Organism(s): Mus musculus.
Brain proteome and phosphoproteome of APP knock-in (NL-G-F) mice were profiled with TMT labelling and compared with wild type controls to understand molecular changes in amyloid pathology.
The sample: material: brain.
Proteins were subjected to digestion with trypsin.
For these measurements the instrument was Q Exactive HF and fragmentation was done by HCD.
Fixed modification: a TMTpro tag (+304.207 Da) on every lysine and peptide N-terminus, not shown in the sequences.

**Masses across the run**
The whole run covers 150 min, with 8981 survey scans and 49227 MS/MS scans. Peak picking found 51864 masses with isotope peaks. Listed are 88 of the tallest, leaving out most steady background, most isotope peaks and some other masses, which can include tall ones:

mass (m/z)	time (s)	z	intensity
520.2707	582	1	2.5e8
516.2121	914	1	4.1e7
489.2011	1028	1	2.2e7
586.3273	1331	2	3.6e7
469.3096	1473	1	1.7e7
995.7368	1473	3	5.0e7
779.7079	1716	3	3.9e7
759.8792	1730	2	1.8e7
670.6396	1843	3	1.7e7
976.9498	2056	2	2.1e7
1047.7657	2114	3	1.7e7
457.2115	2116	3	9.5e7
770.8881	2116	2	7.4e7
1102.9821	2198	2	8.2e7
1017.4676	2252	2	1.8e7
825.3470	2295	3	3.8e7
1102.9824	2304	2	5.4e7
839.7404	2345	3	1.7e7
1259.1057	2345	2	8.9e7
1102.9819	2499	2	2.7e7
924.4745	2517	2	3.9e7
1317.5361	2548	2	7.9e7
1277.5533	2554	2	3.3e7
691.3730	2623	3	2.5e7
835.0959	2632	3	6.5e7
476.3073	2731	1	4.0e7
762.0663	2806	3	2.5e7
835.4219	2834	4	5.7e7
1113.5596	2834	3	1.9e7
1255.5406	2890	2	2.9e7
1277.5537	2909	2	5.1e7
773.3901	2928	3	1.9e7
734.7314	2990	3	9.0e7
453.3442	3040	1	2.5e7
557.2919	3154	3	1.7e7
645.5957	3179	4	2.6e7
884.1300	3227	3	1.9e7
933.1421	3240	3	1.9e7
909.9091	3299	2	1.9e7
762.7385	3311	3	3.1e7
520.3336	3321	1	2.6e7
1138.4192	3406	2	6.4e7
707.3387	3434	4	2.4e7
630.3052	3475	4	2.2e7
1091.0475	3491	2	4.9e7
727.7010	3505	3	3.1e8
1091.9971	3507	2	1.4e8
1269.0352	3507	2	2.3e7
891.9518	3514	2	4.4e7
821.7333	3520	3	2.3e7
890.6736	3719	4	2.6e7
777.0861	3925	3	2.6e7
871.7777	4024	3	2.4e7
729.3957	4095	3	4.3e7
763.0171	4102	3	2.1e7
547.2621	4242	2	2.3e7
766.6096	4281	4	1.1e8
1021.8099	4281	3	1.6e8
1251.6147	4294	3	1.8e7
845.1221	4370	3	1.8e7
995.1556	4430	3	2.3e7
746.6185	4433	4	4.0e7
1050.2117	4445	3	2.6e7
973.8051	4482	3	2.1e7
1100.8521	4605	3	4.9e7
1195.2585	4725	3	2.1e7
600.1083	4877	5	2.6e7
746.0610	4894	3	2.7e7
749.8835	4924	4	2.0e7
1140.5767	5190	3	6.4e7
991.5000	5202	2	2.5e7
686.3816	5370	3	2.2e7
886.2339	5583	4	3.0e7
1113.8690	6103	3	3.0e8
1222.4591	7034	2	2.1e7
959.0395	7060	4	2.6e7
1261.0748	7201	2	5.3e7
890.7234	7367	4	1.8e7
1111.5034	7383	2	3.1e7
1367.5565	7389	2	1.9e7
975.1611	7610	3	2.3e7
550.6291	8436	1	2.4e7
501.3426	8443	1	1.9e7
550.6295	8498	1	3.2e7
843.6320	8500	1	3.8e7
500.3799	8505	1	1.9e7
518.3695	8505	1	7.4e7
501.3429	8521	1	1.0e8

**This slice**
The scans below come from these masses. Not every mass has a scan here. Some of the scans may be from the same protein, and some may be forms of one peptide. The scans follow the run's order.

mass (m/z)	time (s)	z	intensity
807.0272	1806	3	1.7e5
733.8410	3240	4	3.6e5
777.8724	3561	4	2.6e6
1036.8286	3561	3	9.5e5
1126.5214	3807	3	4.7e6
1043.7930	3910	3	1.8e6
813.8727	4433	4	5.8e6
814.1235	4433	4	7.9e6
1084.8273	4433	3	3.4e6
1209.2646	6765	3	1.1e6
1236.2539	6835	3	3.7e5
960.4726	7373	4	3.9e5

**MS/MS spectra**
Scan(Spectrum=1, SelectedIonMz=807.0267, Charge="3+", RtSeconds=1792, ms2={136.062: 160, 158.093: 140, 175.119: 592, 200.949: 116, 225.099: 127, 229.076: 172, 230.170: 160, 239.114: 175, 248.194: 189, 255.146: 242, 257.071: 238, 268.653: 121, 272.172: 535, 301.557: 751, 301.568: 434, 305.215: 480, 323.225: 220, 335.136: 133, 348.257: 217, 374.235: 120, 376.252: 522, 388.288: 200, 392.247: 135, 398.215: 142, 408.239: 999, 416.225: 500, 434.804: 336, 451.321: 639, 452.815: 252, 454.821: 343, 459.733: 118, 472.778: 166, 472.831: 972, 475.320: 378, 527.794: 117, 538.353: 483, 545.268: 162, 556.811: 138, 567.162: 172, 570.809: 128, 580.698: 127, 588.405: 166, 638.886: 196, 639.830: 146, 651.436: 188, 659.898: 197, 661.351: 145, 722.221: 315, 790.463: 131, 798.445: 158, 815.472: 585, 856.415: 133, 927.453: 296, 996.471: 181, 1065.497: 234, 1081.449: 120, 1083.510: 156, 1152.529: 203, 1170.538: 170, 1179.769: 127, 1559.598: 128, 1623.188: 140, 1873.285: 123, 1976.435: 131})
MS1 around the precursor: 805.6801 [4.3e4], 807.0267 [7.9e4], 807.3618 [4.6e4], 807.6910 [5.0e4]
Annotated peaks: y1+ +R = 175.119 | y2+ +P = 272.172 | y4+ +GS = 416.225 | y5+ +E = 545.268 | b5+ = 815.472 | b5++ = 408.239 | b8++ +THS = 570.809 | y1-NH3+ = 158.093 | y2-NH3+ = 255.146 | y4-H2O+ = 398.215 | y8-H3PO4+ = 856.415 | y9-H3PO4+ = 927.453 | b5-NH3+ = 798.445 | cleaved tag = 305.215
Likeliest peptide: RAPADTHSSS[+79.9663]AES[+79.9663]IEGSPR (45%); alternatively RAPADTHSS[+79.9663]SAES[+79.9663]IEGSPR (30%); alternatively something unlisted (25%)
Too few site-determining ions to place the modification firmly.
Source protein: Arf-GAP with GTPase, ANK repeat and PH domain-containing protein 1 (Agap1, E9Q3K3), if the peptide is right

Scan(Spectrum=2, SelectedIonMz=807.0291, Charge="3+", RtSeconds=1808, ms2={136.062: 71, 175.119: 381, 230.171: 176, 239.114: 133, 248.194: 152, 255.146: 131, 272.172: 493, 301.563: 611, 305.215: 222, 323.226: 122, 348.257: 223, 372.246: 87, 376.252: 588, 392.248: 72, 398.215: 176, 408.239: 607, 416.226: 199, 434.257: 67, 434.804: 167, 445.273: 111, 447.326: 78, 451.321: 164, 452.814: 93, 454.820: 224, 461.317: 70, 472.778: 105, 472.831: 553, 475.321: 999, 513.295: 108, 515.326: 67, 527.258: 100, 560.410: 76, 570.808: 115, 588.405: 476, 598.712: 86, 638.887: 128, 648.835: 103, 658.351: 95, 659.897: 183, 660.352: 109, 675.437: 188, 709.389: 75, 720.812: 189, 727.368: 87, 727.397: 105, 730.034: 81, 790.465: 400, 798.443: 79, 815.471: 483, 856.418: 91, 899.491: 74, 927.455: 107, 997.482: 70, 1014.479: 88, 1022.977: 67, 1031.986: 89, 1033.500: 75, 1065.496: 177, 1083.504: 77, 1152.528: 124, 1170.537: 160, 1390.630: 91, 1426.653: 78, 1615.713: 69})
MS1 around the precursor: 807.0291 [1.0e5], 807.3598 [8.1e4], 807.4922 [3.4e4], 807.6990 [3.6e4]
Annotated peaks: y1+ +R = 175.119 | y2+ +P = 272.172 | y4+ +GS = 416.226 | y6+ +IE = 658.351 | b1+ +R = 461.317 | b5+ = 815.471 | b5++ = 408.239 | b8++ +THS = 570.808 | y2-NH3+ = 255.146 | y4-H2O+ = 398.215 | y5-H2O+ = 527.258 | y7-H3PO4+ = 727.368 | y8-H3PO4+ = 856.418 | y9-H3PO4+ = 927.455 | y10-H3PO4+ = 1014.479 | b2-NH3+ = 515.326 | b5-NH3+ = 798.443 | b6-NH3+ = 899.491 | b10-H3PO4++ = 648.835 | cleaved tag = 305.215
Likeliest peptide: RAPADTHSS[+79.9663]SAES[+79.9663]IEGSPR (60%); alternatively RAPADTHSS[+79.9663]SAESIEGS[+79.9663]PR (20%); alternatively RAPADTHSSS[+79.9663]AES[+79.9663]IEGSPR (10%)
Too few site-determining ions to place the modification firmly.
Source protein: Arf-GAP with GTPase, ANK repeat and PH domain-containing protein 1 (Agap1, E9Q3K3)

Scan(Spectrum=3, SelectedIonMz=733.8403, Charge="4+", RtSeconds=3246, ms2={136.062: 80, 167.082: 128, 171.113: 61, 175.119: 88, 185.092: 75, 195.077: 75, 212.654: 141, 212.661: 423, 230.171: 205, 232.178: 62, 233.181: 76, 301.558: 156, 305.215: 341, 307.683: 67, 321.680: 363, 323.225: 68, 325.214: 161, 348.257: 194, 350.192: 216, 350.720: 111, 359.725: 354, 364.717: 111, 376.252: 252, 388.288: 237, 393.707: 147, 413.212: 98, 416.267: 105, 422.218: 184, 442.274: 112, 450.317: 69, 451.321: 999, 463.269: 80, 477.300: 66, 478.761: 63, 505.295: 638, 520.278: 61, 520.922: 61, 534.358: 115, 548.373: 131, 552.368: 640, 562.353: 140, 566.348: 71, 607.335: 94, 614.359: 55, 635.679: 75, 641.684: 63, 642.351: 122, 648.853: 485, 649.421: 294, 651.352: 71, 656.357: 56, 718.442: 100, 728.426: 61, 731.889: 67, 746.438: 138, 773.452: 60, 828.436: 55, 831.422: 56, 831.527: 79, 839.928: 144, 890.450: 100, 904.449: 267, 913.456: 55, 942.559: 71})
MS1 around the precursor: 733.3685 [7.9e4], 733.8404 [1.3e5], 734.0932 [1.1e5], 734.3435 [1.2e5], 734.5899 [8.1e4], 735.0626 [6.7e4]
Annotated peaks: y1+ +K = 451.321 | y2+ +T = 552.368 | y3+ +P = 649.421 | y3++ = 325.214 | b1+ +A = 376.252 | b2+ +E = 505.295 | b3+ +H = 642.351 | b3++ = 321.680 | b4++ +G = 350.192 | b5++ +S = 393.707 | b6++ +G = 422.218 | b7++ +L = 478.761 | b9++ +TR = 607.335 | y2-H2O+ = 534.358 | y4-H3PO4+ = 718.442 | y4-H3PO4++ = 359.725 | y5-H3PO4+ = 831.527 | y5-H3PO4++ = 416.267 | b6-H2O++ = 413.212 | b8-H2O++ = 520.278 | b10-H3PO4++ = 648.853 | a1+ = 348.257 | a2+ = 477.300 | a3+ = 614.359 | int(PS-H2O) = 167.082 | int(GL) = 171.113 | int(PS) = 185.092 | cleaved tag = 305.215
Likeliest peptide: AEHGSGLTRT[+79.9663]PSS[+79.9663]EEIS[+79.9663]PTK (50%); alternatively AEHGSGLTRT[+79.9663]PS[+79.9663]SEEIS[+79.9663]PTK (40%)
Too few site-determining ions to place the modification firmly.
Source protein: RalA-binding protein 1 (Ralbp1, Q62172)

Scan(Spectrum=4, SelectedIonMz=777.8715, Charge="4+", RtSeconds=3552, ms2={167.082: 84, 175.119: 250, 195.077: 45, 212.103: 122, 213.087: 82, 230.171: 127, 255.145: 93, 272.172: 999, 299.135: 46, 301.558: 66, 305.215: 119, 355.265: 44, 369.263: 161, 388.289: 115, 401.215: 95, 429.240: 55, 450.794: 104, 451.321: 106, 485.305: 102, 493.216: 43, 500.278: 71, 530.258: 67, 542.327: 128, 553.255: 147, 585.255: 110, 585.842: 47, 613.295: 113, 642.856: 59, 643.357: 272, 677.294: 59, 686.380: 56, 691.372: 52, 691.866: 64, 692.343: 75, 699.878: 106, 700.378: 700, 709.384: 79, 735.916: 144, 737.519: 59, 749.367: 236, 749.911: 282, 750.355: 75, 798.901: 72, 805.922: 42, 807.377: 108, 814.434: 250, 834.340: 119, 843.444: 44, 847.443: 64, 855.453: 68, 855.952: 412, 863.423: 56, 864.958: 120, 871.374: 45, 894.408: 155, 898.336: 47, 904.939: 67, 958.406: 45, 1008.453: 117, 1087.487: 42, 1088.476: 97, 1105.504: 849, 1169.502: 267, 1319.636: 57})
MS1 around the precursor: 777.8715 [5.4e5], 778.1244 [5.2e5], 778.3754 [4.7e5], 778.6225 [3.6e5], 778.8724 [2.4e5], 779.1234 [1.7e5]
Annotated peaks: y1+ +R = 175.119 | y2+ +P = 272.172 | y3+ +E = 401.215 | y4+ +E = 530.258 | y5+ +M[+15.9949] = 677.294 | y7+ +GH = 871.374 | y8+ +S = 958.406 | y10+ +PN = 1169.502 | y10++ = 585.255 | b1+ +K = 737.519 | b1++ = 369.263 | b2++ +Y = 450.794 | b6++ = 692.343 | b7++ +N = 749.367 | b8++ +V = 798.901 | b9++ +E = 863.423 | y2-NH3+ = 255.145 | y5-CH4SO+ = 613.295 | y6-CH4SO+ = 750.355 | y7-CH4SO+ = 807.377 | y8-CH4SO+ = 894.408 | y9-CH4SO+ = 1008.453 | y10-CH4SO+ = 1105.504 | y10-CH4SO++ = 553.255 | y12-CH4SO+ = 1319.636 | b3-H3PO4++ = 485.305 | b4-H3PO4++ = 542.327 | b5-H3PO4++ = 585.842 | b6-H3PO4++ = 643.357 | b7-H3PO4++ = 700.378 | b8-H3PO4++ = 749.911 | b9-H3PO4++ = 814.434 | b10-H3PO4++ = 864.958 | b10-H2O++ = 904.939 | int(PN) = 212.103 | int(PNS) = 299.135 | int(PNSGH) = 493.216 | cleaved tag = 305.215
Likeliest peptide: KYS[+79.9663]NSDNVETIPNSGHM[+15.9949]EEPR (98%)
Source protein: Metabotropic glycine receptor (Gpr158, Q8C419)

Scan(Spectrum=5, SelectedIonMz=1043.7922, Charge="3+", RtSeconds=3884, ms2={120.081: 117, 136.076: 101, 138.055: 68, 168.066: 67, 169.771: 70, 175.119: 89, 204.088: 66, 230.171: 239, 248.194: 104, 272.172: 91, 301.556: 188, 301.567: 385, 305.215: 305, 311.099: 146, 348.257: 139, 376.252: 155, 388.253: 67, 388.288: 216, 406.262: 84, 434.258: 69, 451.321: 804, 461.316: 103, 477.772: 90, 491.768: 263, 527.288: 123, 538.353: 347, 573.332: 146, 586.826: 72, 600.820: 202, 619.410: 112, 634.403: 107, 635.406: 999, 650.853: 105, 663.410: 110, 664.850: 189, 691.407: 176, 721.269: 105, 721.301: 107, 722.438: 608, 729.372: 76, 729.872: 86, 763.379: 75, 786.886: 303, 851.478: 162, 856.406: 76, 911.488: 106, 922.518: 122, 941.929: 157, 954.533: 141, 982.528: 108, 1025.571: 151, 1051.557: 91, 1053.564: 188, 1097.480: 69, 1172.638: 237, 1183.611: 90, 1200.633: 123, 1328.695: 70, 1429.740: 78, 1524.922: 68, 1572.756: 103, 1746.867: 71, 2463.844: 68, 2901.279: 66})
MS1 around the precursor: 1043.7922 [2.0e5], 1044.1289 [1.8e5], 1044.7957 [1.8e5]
Annotated peaks: y1+ +K = 451.321 | y2+ +S = 538.353 | y3+ +P = 635.406 | y4+ +S = 722.438 | y5+ +E = 851.478 | y6+ +A = 922.518 | y7+ +E = 1051.557 | b1+ +R = 461.316 | b3+ +TE = 691.407 | b5+ +GY = 911.488 | b6+ +A = 982.528 | b6++ = 491.768 | b7+ +A = 1053.564 | b7++ = 527.288 | b8+ +F = 1200.633 | b8++ = 600.820 | b9+ +Q = 1328.695 | b9++ = 664.850 | b10++ +E = 729.372 | b11+ +D = 1572.756 | b11++ = 786.886 | b8-NH3+ = 1183.611 | a3+ = 663.410 | a6+ = 954.533 | a7+ = 1025.571 | a8+ = 1172.638 | imm. F = 120.081 | imm. Y = 136.076 | cleaved tag = 305.215 | b10++ 13C = 729.872
Likeliest peptide: RTEGYAAFQEDS[+79.9663]S[+79.9663]GDEAESPSK (99%)
Source protein: RalA-binding protein 1 (Ralbp1, Q62172)

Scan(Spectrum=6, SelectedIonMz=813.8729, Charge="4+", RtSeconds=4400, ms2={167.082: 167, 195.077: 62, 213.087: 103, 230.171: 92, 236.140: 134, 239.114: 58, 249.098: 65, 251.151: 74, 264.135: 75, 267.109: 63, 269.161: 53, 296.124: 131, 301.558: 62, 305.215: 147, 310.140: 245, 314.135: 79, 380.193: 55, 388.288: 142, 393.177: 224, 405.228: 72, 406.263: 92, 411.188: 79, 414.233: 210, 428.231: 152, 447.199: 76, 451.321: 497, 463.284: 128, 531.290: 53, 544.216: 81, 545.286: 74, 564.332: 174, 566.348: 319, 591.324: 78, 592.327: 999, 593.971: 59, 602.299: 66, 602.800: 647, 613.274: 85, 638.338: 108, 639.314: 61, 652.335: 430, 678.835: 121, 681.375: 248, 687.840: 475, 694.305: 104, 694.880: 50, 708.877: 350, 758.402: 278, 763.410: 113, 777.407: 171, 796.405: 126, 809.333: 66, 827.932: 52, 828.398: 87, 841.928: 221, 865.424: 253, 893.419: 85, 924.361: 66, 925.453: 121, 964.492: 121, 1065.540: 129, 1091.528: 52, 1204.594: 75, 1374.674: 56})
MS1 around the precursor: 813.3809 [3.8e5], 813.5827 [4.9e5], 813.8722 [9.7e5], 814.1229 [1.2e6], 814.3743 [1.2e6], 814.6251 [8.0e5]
Annotated peaks: y1+ +K = 451.321 | y2+ +D = 566.348 | y3+ +D = 681.375 | y4+ +D = 796.405 | b1+ +T = 406.263 | b2+ +G = 463.284 | b3+ +E = 592.327 | y5-H3PO4+ = 865.424 | y6-H3PO4+ = 964.492 | y7-H3PO4+ = 1065.540 | y9-H3PO4++ = 639.314 | y10-H3PO4+ = 1374.674 | y10-H3PO4++ = 687.840 | b5-H3PO4+ = 758.402 | b8-H3PO4++ = 545.286 | b9-H3PO4+ = 1204.594 | b9-H3PO4++ = 602.800 | b10-H3PO4++ = 652.335 | b11-H3PO4++ = 708.877 | b12-H3PO4++ = 777.407 | b13-H3PO4++ = 841.928 | a3+ = 564.332 | int(PD) = 213.087 | int(HE-CO) = 239.114 | int(HE-H2O) = 249.098 | int(LH) = 251.151 | int(HE) = 267.109 | int(PDT-H2O) = 296.124 | int(PPD) = 310.140 | int(PDT) = 314.135 | int(LHE) = 380.193 | int(PPDT) = 411.188 | int(PPHD) = 447.199 | cleaved tag = 305.215
Likeliest peptide: TGEPS[+79.9663]PPHDVLHEPPDTVS[+79.9663]DDDK (99%)
Source protein: RalA-binding protein 1 (Ralbp1, Q62172)

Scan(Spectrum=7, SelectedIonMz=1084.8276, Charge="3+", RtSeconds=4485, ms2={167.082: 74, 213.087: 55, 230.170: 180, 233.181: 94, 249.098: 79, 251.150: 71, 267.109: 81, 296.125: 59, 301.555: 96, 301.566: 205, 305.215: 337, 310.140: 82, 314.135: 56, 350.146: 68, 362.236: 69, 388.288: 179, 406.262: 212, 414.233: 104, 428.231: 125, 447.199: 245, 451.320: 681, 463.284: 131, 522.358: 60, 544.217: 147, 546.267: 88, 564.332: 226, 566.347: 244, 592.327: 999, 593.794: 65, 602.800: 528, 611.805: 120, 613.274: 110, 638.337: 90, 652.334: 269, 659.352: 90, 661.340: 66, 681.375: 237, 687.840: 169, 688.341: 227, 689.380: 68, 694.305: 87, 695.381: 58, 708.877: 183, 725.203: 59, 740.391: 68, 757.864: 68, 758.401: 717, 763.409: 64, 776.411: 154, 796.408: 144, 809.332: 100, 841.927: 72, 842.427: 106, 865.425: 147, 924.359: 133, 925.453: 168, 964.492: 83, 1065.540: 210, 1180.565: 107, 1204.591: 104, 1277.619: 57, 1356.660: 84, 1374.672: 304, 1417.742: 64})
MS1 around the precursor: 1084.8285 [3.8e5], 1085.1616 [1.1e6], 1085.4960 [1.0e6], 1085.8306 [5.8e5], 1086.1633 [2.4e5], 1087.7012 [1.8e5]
The same neutral mass as scan 6, in a different charge state. Recurring here: that scan's b1+, b2+, b3+, y1+, y2+, y3+ and y4+.
Annotated peaks: y1+ +K = 451.320 | y2+ +D = 566.347 | y3+ +D = 681.375 | y4+ +D = 796.408 | b1+ +T = 406.262 | b2+ +G = 463.284 | b3+ +E = 592.327 | b4+ +P = 689.380 | b11++ = 757.864 | y5-H3PO4+ = 865.425 | y6-H3PO4+ = 964.492 | y7-H3PO4+ = 1065.540 | y8-H3PO4+ = 1180.565 | y9-H3PO4+ = 1277.619 | y10-H3PO4+ = 1374.672 | y10-H3PO4++ = 687.840 | b5-H3PO4+ = 758.401 | b9-H3PO4+ = 1204.591 | b9-H3PO4++ = 602.800 | b10-H3PO4++ = 652.334 | b11-H3PO4++ = 708.877 | b13-H3PO4++ = 841.927 | a3+ = 564.332 | int(PD) = 213.087 | int(HE-H2O) = 249.098 | int(LH) = 251.150 | int(HE) = 267.109 | int(PDT-H2O) = 296.125 | int(PPD) = 310.140 | int(PDT) = 314.135 | int(PHD) = 350.146 | int(PPHD) = 447.199 | int(PPHDV) = 546.267 | int(PPHDVL) = 659.352 | cleaved tag = 305.215 | y10-H3PO4++ 13C = 688.341 | b13-H3PO4++ 13C = 842.427
Likeliest peptide: TGEPS[+79.9663]PPHDVLHEPPDTVS[+79.9663]DDDK (99%)
Source protein: RalA-binding protein 1 (Ralbp1, Q62172)

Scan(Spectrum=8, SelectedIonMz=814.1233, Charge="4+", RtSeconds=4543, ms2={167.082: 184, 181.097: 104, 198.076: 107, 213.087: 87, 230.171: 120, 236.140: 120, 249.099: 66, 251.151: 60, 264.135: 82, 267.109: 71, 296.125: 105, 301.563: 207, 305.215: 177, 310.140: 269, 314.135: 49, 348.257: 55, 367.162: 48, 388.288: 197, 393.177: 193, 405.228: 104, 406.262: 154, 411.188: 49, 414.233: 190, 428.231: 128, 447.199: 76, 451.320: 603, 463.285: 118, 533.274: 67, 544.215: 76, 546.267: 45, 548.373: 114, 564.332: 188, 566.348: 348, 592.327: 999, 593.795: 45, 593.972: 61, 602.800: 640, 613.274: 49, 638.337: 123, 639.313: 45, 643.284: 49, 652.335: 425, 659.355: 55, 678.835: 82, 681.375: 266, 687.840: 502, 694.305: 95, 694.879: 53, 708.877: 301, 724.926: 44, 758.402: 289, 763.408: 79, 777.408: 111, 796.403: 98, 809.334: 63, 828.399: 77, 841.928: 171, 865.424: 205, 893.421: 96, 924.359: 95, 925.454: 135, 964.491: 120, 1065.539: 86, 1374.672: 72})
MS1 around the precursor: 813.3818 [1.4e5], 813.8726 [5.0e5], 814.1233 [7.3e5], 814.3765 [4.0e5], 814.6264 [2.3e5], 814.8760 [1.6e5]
Annotated peaks: y1+ +K = 451.320 | y2+ +D = 566.348 | y3+ +D = 681.375 | y4+ +D = 796.403 | b1+ +T = 406.262 | b2+ +G = 463.285 | b3+ +E = 592.327 | y5-H3PO4+ = 865.424 | y6-H3PO4+ = 964.491 | y7-H3PO4+ = 1065.539 | y7-H3PO4++ = 533.274 | y9-H3PO4++ = 639.313 | y10-H3PO4+ = 1374.672 | y10-H3PO4++ = 687.840 | b5-H3PO4+ = 758.402 | b9-H3PO4++ = 602.800 | b10-H3PO4++ = 652.335 | b11-H3PO4++ = 708.877 | b12-H3PO4++ = 777.408 | b13-H3PO4++ = 841.928 | a3+ = 564.332 | int(PD) = 213.087 | int(HE-H2O) = 249.099 | int(LH) = 251.151 | int(HE) = 267.109 | int(PDT-H2O) = 296.125 | int(PPD) = 310.140 | int(PDT) = 314.135 | int(PPDT) = 411.188 | int(PPHD) = 447.199 | int(PPHDV) = 546.267 | int(PPHDVL) = 659.355 | cleaved tag = 305.215
Likeliest peptide: TGEPS[+79.9663]PPHDVLHEPPDTVS[+79.9663]DDDK isolated at M+1 (98%)
Source protein: RalA-binding protein 1 (Ralbp1, Q62172)

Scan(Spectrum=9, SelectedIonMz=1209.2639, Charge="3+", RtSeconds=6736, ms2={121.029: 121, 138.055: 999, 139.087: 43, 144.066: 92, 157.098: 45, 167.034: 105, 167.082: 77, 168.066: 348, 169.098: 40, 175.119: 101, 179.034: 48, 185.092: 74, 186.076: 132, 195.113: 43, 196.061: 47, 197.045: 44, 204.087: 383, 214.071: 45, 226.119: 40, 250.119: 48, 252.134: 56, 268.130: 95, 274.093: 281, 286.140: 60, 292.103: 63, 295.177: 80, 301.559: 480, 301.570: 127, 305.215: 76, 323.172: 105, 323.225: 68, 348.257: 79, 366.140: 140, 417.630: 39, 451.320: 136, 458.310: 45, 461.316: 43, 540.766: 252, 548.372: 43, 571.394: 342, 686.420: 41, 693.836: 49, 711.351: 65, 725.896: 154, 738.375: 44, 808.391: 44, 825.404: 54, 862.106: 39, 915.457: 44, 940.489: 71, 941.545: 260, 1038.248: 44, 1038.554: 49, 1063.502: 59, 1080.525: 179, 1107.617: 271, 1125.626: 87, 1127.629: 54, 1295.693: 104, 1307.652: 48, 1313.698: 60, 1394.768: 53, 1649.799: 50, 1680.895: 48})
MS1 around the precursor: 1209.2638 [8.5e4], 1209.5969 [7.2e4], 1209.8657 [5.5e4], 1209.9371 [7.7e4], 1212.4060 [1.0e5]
Annotated peaks: y1+ +R = 175.119 | y4+ +LGL = 458.310 | y5+ +L = 571.394 | y6+ +D = 686.420 | y9+ +PSA = 941.545 | y11+ +PS = 1125.626 | y13+ +ST = 1313.698 | b1+ +R = 461.316 | b7+ = 1080.525 | b7++ = 540.766 | b9+ +IN = 1307.652 | b11++ +GG = 711.351 | b13+ +VE = 1649.799 | b13++ = 825.404 | y11-H2O+ = 1107.617 | y13-H2O+ = 1295.693 | y14-H2O+ = 1394.768 | y17-NH3+ = 1680.895 | b7-NH3+ = 1063.502 | b15-H3PO4++ = 915.457 | int(GVE-H2O) = 268.130 | int(GVE) = 286.140 | cleaved tag = 305.215
Likeliest peptide: RDTSSNDINGGVEPT[+79.9663]PSTVSTPSPSADLLGLR isolated at M+1 (40%); alternatively RDTSSNDINGGVEPTPSTVST[+79.9663]PSPSADLLGLR isolated at M+1 (20%); alternatively RDTSSNDINGGVEPTPSTVSTPS[+79.9663]PSADLLGLR isolated at M+1 (15%); alternatively RDTSSNDINGGVEPTPSTVS[+79.9663]TPSPSADLLGLR isolated at M+1 (5%); alternatively something unlisted (20%)
Too few site-determining ions to place the modification firmly.
Source protein: AP-2 complex subunit alpha-1 (Ap2a1, P17426)

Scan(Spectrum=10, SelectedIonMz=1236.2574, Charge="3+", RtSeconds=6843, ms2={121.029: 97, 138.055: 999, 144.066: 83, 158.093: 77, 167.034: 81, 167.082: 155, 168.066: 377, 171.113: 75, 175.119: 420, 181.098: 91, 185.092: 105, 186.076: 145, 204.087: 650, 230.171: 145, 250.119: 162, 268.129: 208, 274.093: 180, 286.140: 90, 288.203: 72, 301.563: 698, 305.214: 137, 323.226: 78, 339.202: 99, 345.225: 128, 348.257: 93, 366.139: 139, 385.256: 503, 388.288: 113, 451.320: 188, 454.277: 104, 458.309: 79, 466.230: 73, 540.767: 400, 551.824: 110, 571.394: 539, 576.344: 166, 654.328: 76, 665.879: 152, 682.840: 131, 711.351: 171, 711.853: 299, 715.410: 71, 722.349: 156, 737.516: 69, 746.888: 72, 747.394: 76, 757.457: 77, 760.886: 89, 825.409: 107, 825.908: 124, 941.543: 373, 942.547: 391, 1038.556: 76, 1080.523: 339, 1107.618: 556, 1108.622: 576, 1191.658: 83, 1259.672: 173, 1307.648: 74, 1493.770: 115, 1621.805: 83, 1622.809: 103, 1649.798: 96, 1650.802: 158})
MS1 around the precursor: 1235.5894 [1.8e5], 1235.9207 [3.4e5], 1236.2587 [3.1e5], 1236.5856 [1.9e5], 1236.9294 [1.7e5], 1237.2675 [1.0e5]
Annotated peaks: y1+ +R = 175.119 | y2+ +L = 288.203 | y3+ +G = 345.225 | y4+ +L = 458.309 | y5+ +L = 571.394 | y7+ +AD = 757.457 | y9+ +PS = 941.543 | b2+ +RD = 576.344 | b3++ +T = 339.202 | b7+ = 1080.523 | b7++ = 540.767 | b9+ +IN = 1307.648 | b9++ = 654.328 | b10++ +G = 682.840 | b11++ +G = 711.351 | b12++ +V = 760.886 | b13+ +E = 1649.798 | b13++ = 825.409 | y1-NH3+ = 158.093 | y11-H3PO4+ = 1107.618 | b4-NH3+ = 747.394 | a13+ = 1621.805 | int(GVE-H2O) = 268.129 | int(GVE) = 286.140 | cleaved tag = 305.214 | b11++ 13C = 711.853 | b13++ 13C = 825.908 | y9+ 13C = 942.547 | y11-H3PO4+ 13C = 1108.622 | a13+ 13C = 1622.809 | b13+ 13C = 1650.802
Likeliest peptide: RDTSSNDINGGVEPTPSTVST[+79.9663]PS[+79.9663]PSADLLGLR isolated at M+2 (50%); alternatively RDTSSNDINGGVEPT[+79.9663]PSTVSTPS[+79.9663]PSADLLGLR isolated at M+2 (20%); alternatively RDTSSNDINGGVEPTPSTVS[+79.9663]TPS[+79.9663]PSADLLGLR isolated at M+2 (10%); alternatively RDTSSNDINGGVEPTPS[+79.9663]TVSTPS[+79.9663]PSADLLGLR isolated at M+2 (10%)
Too few site-determining ions to place the modification firmly.
Source protein: AP-2 complex subunit alpha-1 (Ap2a1, P17426)

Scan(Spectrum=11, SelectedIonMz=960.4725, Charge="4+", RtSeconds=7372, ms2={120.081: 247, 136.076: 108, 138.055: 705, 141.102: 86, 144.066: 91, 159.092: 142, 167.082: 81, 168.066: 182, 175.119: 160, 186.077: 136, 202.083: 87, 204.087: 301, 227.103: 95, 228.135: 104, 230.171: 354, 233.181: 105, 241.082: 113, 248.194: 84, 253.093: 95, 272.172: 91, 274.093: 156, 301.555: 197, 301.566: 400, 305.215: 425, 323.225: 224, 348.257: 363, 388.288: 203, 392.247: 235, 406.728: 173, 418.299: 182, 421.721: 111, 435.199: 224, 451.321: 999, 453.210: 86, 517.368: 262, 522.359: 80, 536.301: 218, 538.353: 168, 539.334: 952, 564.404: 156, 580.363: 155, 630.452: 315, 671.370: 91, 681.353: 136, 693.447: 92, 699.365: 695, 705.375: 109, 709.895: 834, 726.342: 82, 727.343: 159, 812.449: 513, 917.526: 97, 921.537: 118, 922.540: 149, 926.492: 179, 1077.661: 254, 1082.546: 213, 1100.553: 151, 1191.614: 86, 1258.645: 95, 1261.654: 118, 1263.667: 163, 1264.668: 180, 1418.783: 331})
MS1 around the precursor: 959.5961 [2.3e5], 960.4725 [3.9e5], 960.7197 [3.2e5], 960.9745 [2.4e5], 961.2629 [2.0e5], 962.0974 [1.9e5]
Annotated peaks: y1+ +K = 451.321 | y2+ +L = 564.404 | y3+ +E = 693.447 | y6+ +IRD = 1077.661 | y6++ = 539.334 | y9+ +PED = 1418.783 | y9++ = 709.895 | b1+ +S = 392.247 | b3+ +GS = 536.301 | b4+ +Y = 699.365 | b5+ +L = 812.449 | b6+ +N = 926.492 | b8+ +SS = 1100.553 | b4-H2O+ = 681.353 | b8-H2O+ = 1082.546 | a4+ = 671.370 | int(NS) = 202.083 | int(PE) = 227.103 | int(LN) = 228.135 | int(HSLD) = 453.210 | int(PEDIRD) = 726.342 | imm. Y = 136.076 | imm. W = 159.092 | cleaved tag = 305.215 | int(PEDIRD) 13C = 727.343
Likeliest peptide: SGSYLNSSINS[+79.9663]AWSEHSLDPEDIRDELK isolated at M+1 (30%); alternatively SGSYLNSSINSAWS[+79.9663]EHSLDPEDIRDELK isolated at M+1 (25%); alternatively SGSYLNSSINSAWSEHS[+79.9663]LDPEDIRDELK isolated at M+1 (25%); alternatively something unlisted (20%)
Too few site-determining ions to place the modification firmly.
Source protein: Metabotropic glycine receptor (Gpr158, Q8C419), if the peptide is right

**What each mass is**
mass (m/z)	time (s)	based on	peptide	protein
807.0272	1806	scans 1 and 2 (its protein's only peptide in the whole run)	RAPADTHSS[+79.9663]SAES[+79.9663]IEGSPR (site uncertain)	Agap1 (rests on one peptide)
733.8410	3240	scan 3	AEHGSGLTRT[+79.9663]PSS[+79.9663]EEIS[+79.9663]PTK (site uncertain)	Ralbp1
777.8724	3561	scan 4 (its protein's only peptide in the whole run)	KYS[+79.9663]NSDNVETIPNSGHM[+15.9949]EEPR	Gpr158 (rests on one peptide)
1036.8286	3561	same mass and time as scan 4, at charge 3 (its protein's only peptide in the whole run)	KYS[+79.9663]NSDNVETIPNSGHM[+15.9949]EEPR	Gpr158 (rests on one peptide)
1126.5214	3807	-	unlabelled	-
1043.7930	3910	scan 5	RTEGYAAFQEDS[+79.9663]S[+79.9663]GDEAESPSK	Ralbp1
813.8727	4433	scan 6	TGEPS[+79.9663]PPHDVLHEPPDTVS[+79.9663]DDDK	Ralbp1
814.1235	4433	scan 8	TGEPS[+79.9663]PPHDVLHEPPDTVS[+79.9663]DDDK isolated at M+1	Ralbp1
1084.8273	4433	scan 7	TGEPS[+79.9663]PPHDVLHEPPDTVS[+79.9663]DDDK	Ralbp1
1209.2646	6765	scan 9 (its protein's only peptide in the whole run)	RDTSSNDINGGVEPT[+79.9663]PSTVSTPSPSADLLGLR isolated at M+1 (site uncertain)	Ap2a1 (rests on one peptide)
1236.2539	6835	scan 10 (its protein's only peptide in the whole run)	RDTSSNDINGGVEPTPSTVST[+79.9663]PS[+79.9663]PSADLLGLR isolated at M+2 (site uncertain)	Ap2a1 (rests on one peptide)
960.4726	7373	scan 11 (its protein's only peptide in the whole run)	SGSYLNSSINS[+79.9663]AWSEHSLDPEDIRDELK isolated at M+1 (only a guess)	Gpr158, if the peptide is right (rests on one peptide)

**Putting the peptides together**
- Scans 3, 5, 6, 7 and 8: 3 peptides of RalA-binding protein 1 (Ralbp1, Q62172). These scans cover residues 18-37, 44-66 and 81-102 of its 648 residues.